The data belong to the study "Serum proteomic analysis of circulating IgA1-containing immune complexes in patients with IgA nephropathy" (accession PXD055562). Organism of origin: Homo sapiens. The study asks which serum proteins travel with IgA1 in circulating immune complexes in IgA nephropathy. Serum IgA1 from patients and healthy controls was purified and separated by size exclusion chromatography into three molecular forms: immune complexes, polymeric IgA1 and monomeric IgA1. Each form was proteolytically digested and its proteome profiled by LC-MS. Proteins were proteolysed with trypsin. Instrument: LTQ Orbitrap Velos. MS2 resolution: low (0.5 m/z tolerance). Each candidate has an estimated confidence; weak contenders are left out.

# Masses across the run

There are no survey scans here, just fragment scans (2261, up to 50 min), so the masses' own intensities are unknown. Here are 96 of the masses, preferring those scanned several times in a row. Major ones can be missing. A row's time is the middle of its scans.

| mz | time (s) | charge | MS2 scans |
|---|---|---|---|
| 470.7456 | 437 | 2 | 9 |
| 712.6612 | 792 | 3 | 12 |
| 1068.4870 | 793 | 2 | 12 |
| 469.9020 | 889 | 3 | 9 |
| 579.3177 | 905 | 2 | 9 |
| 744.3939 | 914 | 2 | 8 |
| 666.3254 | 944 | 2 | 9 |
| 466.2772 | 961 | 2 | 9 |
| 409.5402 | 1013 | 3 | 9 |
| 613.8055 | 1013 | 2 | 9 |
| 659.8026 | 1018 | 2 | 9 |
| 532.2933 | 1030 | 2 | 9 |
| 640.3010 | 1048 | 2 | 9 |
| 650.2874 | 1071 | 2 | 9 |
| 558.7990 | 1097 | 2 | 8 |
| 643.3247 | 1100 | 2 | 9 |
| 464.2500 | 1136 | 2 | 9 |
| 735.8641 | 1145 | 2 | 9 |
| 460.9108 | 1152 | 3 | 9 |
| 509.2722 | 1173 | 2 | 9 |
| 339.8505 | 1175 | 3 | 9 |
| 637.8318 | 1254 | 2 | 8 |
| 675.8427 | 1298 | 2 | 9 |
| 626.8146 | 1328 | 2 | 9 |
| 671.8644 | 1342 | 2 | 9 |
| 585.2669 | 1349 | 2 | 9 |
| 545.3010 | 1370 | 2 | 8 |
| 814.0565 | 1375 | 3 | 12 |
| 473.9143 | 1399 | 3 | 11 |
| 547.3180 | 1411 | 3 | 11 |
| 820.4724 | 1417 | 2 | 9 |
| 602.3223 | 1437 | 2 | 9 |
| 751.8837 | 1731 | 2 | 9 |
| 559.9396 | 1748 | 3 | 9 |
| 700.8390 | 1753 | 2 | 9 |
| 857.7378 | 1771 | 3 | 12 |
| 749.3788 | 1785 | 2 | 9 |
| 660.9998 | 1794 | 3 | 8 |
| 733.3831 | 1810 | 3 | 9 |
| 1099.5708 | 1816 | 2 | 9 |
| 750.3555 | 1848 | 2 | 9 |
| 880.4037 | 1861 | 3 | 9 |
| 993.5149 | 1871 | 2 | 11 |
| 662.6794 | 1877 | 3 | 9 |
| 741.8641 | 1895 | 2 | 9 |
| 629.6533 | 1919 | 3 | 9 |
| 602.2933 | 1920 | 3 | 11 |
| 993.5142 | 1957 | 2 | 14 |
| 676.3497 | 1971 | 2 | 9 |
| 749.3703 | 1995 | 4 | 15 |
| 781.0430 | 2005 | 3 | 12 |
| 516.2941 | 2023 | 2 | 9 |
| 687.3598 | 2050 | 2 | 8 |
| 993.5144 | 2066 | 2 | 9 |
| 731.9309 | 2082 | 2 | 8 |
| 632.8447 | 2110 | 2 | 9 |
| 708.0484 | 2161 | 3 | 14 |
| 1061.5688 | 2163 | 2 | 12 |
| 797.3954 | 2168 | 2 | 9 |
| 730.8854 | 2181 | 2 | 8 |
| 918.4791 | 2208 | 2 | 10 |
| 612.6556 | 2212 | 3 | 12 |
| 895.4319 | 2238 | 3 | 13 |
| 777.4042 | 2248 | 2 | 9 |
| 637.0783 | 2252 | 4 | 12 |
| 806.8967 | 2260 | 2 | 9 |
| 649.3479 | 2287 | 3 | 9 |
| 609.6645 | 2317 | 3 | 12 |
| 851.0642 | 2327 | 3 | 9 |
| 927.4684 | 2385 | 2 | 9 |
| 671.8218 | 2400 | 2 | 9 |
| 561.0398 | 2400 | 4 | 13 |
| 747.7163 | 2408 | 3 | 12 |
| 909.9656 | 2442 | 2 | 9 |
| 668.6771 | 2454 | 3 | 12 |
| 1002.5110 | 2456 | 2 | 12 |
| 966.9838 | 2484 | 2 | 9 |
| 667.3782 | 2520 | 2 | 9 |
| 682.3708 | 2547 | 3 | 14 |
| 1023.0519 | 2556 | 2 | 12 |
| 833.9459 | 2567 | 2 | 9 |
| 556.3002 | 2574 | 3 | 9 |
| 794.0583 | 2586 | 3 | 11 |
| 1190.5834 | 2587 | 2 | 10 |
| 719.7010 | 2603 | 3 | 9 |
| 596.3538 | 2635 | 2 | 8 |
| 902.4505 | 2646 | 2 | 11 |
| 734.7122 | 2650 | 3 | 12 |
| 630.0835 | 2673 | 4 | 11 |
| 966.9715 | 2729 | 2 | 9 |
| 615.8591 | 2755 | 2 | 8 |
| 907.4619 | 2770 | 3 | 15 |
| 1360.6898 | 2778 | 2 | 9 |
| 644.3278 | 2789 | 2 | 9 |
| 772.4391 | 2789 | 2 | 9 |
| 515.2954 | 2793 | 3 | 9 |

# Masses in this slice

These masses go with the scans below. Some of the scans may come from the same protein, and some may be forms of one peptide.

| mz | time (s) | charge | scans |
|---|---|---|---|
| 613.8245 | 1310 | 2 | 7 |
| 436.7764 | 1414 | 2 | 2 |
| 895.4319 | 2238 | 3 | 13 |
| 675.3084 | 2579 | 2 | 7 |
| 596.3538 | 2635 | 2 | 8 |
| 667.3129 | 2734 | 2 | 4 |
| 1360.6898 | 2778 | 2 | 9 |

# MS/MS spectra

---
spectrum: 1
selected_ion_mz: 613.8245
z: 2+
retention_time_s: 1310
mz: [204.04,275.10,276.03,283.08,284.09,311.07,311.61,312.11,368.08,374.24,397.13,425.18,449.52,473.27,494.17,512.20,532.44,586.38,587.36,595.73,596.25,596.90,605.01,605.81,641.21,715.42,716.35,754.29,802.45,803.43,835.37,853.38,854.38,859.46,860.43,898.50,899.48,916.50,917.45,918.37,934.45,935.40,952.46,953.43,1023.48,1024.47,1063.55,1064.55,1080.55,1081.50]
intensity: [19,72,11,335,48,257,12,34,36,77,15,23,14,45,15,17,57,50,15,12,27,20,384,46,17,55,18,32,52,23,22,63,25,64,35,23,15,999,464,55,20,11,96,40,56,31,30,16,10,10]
Peaks accounted for: y2 +KK = 275.10 | y8 = 916.50 | b2 +YF = 311.07 | b8 = 952.46 | b9 +K = 1080.55 | y5-NH3 = 586.38 | y8-H2O = 898.50 | a2 = 283.08 | a5 = 596.25 | precursor-H2O++ = 605.01 | y5-NH3 13C = 587.36 | y8 13C = 917.45 | b8 13C = 953.43
Putative peptide: YFVDVEAQKK (prob. 90%)

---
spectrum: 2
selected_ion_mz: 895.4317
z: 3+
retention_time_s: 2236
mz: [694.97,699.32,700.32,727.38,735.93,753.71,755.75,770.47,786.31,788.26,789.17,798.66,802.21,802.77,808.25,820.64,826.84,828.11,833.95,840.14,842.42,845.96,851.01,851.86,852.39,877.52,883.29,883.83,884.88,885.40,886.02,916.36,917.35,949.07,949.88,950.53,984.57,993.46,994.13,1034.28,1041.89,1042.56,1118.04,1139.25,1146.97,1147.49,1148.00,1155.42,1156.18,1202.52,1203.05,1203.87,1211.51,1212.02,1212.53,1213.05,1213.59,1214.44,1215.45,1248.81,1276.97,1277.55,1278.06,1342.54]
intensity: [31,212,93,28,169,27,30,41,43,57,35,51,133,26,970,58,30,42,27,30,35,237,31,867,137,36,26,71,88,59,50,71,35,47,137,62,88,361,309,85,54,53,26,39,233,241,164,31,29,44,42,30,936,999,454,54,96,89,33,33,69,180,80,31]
Peaks accounted for: y6 = 699.32 | y16++ = 884.88 | y17++ +K = 949.07 | y19++ +GL = 1034.28 | y23++ = 1248.81 | b8 = 788.26 | b9 +K = 916.36 | b14++ = 735.93 | b18++ = 949.88 | b19++ +S = 993.46 | b23++ = 1212.02 | b23+++ = 808.25 | b24++ +M = 1277.55 | b24+++ = 851.86 | b19-H2O++ = 984.57 | y6 13C = 700.32 | b8 13C = 789.17 | b9 13C = 917.35
Putative peptide: GMADQDGLKPTIDKPSEDSPPLEML (prob. 99%)

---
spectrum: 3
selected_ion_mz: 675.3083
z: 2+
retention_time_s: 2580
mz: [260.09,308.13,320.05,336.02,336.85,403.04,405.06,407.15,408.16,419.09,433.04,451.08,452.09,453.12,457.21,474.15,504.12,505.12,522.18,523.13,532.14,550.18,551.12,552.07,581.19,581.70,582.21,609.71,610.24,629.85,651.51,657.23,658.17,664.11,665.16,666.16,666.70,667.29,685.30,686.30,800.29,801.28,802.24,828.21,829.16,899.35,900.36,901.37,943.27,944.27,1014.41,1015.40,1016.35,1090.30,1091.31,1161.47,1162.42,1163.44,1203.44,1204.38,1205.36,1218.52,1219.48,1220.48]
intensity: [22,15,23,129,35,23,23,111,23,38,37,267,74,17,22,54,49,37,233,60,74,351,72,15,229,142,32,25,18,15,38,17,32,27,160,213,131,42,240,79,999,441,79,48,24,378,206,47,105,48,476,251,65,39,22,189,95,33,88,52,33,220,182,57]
Peaks accounted for: y2 +LK = 260.09 | y3 +F = 407.15 | y4 +D = 522.18 | y5 +Y = 685.30 | y6 +D = 800.29 | y7 +V = 899.35 | y8 +D = 1014.41 | y9 +F = 1161.47 | y9++ = 581.19 | y10 +G = 1218.52 | y10++ = 609.71 | b3 +MGF = 336.02 | b4 +D = 451.08 | b5 +V = 550.18 | b6 +D = 665.16 | b7 +Y = 828.21 | b8 +D = 943.27 | b9 +F = 1090.30 | b10 +L = 1203.44 | y4-H2O = 504.12 | b4-H2O = 433.04 | b5-H2O = 532.14 | a3 = 308.13 | precursor-H2O++ = 666.16 | y3 13C = 408.16 | b4 13C = 452.09 | y4 13C = 523.13 | b5 13C = 551.12 | y5 13C = 686.30 | y6 13C = 801.28 | b7 13C = 829.16 | y7 13C = 900.36 | b8 13C = 944.27 | y8 13C = 1015.40 | b9 13C = 1091.31 | y9 13C = 1162.42 | b10 13C = 1204.38 | y10 13C = 1219.48
Putative peptide: MGFDVDYDFLK (prob. 99%)

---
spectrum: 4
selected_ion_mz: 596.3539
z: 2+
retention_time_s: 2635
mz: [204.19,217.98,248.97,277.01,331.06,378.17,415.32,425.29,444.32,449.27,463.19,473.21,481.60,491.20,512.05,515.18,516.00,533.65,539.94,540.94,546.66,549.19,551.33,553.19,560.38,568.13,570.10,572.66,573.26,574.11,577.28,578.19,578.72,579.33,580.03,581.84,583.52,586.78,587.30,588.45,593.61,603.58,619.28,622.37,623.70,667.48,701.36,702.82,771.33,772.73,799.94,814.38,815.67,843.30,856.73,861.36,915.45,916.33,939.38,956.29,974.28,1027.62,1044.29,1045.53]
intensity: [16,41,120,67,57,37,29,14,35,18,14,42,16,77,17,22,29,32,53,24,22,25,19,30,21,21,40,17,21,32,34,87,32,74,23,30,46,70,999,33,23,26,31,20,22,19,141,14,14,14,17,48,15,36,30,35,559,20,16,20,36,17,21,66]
Peaks accounted for: y2 +AK = 217.98 | y3 +L = 331.06 | y4 +L = 444.32 | y5 +E = 573.26 | y6 +Q = 701.36 | y7 +I = 814.38 | y8 +T = 915.45 | b2 +YL = 277.01 | b3 +T = 378.17 | b4 +I = 491.20 | b5 +Q = 619.28 | b7 +EL = 861.36 | b9 +LA = 1045.53 | b4-H2O = 473.21 | b7-H2O = 843.30 | a2 = 248.97 | precursor-H2O++ = 587.30 | y8 13C = 916.33
Putative peptide: YLTIQELLAK (prob. 99%)

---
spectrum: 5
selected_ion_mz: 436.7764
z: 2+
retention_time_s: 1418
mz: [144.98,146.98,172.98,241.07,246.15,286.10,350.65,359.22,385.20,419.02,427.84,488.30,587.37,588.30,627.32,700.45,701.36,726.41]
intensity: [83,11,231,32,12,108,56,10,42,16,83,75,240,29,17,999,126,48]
Peaks accounted for: y2 +VK = 246.15 | y5++ +LLV = 286.10 | y6 +E = 700.45 | y6++ = 350.65 | b2 +TA = 172.98 | b6 = 627.32 | b7 +V = 726.41 | a2 = 144.98 | precursor-H2O++ = 427.84 | y6 13C = 701.36
Putative peptide: TAELLVVK (prob. 90%)

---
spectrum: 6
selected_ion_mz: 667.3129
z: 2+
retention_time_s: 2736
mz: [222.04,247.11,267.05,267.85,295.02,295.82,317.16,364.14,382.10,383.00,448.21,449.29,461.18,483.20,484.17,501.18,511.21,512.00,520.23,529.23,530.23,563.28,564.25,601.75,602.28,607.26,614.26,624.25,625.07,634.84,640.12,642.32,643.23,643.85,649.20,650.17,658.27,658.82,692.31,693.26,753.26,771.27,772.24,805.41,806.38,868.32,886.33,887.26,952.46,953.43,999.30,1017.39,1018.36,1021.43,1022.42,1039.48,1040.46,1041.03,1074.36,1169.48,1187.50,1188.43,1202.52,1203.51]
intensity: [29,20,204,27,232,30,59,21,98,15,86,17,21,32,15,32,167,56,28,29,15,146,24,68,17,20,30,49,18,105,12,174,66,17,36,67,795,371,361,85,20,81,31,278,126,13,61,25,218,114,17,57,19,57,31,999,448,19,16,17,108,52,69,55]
Peaks accounted for: y3 +GLK = 317.16 | y4 +M = 448.21 | y5 +D = 563.28 | y6 +E = 692.31 | y7 +L = 805.41 | y8 +F = 952.46 | y9 +S = 1039.48 | y9++ = 520.23 | y10 +Y = 1202.52 | y10++ = 601.75 | b2 +MY = 295.02 | b3 +S = 382.10 | b4 +F = 529.23 | b5 +L = 642.32 | b6 +E = 771.27 | b7 +D = 886.33 | b8 +M = 1017.39 | b9 +G = 1074.36 | b10 +L = 1187.50 | y9-H2O = 1021.43 | b3-H2O = 364.14 | b4-H2O = 511.21 | b5-H2O = 624.25 | b6-H2O = 753.26 | b7-H2O = 868.32 | b10-H2O = 1169.48 | a2 = 267.05 | a4 = 501.18 | a5 = 614.26 | precursor-H2O++ = 658.27 | b3 13C = 383.00 | y4 13C = 449.29 | y5 13C = 564.25 | b5-H2O 13C = 625.07 | b5 13C = 643.23 | y6 13C = 693.26 | b6 13C = 772.24 | y7 13C = 806.38 | b7 13C = 887.26 | y8 13C = 953.43 | b8 13C = 1018.36 | y9 13C = 1040.46 | b10 13C = 1188.43 | y10 13C = 1203.51
Putative peptide: MYSFLEDMGLK (prob. 99%)

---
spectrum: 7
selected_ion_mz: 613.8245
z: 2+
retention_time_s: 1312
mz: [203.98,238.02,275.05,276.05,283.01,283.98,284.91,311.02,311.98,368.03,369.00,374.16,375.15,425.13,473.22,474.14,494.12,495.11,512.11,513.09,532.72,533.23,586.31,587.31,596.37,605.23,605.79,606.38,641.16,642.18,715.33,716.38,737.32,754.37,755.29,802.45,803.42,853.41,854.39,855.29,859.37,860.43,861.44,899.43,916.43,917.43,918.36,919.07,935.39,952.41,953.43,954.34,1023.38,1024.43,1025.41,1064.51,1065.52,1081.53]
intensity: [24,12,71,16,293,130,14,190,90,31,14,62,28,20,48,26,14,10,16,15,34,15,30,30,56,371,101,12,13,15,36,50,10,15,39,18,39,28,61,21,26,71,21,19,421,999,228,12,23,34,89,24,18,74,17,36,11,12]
Same precursor as scan 1 and at about the same time. The peaks in common include scan 1's b2, b8, y2 and y8.
Peaks accounted for: y2 +KK = 275.05 | y8 = 916.43 | b2 +YF = 311.02 | b8 = 952.41 | y5-NH3 = 586.31 | b8-NH3 = 935.39 | a2 = 283.01 | precursor-H2O++ = 605.23 | precursor-NH3++ = 605.79
Putative peptide: YFVDVEAQKK (prob. 90%)

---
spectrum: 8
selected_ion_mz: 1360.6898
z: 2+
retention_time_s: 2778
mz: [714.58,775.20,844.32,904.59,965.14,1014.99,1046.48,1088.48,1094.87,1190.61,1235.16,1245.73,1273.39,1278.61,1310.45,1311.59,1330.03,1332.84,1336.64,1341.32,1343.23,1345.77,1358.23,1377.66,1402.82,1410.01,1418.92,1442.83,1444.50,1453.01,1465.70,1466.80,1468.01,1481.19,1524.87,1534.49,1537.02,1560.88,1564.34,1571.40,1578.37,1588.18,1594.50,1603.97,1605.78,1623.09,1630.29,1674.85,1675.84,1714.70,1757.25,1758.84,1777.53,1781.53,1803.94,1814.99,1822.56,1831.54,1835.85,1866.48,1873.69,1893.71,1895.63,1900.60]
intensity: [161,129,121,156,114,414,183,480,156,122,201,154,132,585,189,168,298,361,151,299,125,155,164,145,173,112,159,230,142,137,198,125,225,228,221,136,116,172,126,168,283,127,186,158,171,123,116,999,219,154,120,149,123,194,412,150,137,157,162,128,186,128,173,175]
Peaks accounted for: no ion series assigned
Putative peptide: not identified

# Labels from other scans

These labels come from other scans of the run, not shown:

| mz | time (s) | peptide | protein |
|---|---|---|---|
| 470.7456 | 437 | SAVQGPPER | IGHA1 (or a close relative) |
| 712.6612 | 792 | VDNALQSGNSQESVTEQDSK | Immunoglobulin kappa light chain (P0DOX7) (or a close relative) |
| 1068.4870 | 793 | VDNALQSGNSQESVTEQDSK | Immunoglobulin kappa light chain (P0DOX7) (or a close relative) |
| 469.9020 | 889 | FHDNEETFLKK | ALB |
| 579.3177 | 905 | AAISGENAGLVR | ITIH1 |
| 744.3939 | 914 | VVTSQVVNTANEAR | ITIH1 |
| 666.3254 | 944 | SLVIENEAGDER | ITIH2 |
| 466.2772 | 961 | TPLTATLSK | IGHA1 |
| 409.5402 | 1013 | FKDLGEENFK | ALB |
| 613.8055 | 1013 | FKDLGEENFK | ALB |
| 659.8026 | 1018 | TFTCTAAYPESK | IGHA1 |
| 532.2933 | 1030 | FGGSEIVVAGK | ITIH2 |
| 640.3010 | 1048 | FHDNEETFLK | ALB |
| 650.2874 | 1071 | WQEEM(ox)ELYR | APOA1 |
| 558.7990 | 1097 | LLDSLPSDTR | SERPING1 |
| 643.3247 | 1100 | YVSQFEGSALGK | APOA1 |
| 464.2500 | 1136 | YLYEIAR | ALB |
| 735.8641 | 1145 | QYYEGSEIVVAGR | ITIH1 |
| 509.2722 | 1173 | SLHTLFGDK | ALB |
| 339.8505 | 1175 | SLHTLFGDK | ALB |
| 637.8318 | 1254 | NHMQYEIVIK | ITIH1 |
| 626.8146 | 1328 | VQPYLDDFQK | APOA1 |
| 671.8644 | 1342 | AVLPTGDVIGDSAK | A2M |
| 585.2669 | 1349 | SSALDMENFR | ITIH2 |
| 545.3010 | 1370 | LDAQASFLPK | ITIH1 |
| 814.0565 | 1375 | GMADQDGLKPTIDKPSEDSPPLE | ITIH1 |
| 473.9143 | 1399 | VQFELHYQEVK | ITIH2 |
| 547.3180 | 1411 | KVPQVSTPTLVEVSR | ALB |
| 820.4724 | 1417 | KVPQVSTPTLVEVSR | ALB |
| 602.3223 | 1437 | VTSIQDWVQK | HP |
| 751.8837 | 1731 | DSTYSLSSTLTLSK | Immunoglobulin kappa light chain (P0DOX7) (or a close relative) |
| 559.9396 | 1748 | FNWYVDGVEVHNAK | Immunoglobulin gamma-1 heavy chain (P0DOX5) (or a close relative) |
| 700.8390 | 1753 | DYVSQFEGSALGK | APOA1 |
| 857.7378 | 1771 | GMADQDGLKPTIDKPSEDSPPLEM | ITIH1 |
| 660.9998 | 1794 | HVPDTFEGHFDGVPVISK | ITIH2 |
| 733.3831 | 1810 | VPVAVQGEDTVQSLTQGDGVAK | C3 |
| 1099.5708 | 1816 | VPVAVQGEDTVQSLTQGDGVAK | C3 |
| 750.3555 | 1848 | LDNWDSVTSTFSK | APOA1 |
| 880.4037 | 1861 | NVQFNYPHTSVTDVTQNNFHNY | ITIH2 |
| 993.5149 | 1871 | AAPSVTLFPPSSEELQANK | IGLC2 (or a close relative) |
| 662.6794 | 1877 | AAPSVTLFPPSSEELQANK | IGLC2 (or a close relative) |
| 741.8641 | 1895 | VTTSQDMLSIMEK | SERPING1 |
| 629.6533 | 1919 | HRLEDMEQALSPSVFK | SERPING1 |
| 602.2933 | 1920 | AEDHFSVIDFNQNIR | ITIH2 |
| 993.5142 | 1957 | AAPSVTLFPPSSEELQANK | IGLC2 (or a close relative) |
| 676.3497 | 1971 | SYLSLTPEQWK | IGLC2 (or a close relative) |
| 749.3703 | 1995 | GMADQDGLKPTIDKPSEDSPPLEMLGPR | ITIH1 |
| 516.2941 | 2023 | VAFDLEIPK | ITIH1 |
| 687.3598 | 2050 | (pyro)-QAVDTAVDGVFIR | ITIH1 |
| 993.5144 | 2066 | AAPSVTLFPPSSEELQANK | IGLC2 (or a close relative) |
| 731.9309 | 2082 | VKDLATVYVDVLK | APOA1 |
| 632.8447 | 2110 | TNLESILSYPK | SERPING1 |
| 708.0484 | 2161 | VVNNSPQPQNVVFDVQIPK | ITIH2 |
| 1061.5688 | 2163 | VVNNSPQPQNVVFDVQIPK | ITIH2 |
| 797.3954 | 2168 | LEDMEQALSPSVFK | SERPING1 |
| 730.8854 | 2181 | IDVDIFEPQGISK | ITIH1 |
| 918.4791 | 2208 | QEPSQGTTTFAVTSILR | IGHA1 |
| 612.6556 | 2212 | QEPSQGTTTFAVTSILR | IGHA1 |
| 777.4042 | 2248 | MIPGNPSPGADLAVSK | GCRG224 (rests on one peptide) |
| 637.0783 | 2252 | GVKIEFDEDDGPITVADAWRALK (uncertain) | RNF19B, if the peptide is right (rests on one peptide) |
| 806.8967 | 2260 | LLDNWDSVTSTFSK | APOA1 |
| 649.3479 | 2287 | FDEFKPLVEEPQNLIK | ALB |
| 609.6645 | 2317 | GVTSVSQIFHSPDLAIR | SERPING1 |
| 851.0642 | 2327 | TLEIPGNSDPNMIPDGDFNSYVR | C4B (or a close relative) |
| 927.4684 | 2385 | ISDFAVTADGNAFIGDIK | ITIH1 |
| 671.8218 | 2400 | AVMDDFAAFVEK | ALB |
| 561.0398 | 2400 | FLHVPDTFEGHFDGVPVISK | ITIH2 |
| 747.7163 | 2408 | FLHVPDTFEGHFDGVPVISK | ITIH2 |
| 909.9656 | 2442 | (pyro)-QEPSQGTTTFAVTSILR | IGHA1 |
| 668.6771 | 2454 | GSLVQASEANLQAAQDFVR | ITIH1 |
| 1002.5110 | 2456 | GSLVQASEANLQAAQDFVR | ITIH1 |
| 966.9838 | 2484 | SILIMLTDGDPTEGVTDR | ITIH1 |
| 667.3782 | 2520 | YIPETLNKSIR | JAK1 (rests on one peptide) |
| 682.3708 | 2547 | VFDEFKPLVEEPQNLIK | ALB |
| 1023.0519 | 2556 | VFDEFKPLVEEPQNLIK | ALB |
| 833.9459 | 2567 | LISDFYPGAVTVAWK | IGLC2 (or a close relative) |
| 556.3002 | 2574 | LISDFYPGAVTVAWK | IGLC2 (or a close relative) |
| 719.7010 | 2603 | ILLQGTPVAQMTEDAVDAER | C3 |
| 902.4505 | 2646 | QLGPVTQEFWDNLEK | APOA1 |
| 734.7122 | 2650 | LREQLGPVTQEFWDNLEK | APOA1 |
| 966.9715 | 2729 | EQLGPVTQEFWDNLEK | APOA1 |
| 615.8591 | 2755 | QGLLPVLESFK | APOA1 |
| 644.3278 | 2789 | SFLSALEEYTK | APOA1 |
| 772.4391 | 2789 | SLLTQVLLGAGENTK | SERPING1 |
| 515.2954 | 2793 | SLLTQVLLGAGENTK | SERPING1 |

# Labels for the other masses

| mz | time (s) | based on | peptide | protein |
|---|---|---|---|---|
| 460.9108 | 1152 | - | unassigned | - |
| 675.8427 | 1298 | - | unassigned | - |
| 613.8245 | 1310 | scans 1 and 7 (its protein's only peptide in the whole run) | YFVDVEAQKK | FAM186A (rests on one peptide) |
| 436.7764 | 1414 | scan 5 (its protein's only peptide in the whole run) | TAELLVVK | SLC6A2 (rests on one peptide) |
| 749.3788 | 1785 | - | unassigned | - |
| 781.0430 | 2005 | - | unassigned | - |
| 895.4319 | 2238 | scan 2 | GMADQDGLKPTIDKPSEDSPPLEML | ITIH1 |
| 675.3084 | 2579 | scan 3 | MGFDVDYDFLK | ITIH2 |
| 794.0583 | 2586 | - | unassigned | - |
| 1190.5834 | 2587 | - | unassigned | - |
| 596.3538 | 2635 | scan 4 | YLTIQELLAK | ITIH1 |
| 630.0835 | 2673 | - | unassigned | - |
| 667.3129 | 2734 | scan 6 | MYSFLEDMGLK | A2M |
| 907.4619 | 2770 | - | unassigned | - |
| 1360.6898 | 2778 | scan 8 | unassigned | - |

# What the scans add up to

- Scans 2 and 4: 2 peptides of Inter-alpha-trypsin inhibitor heavy chain H1 (ITIH1, P19827). These scans cover residues 568-577 and 613-637 of its 911 residues.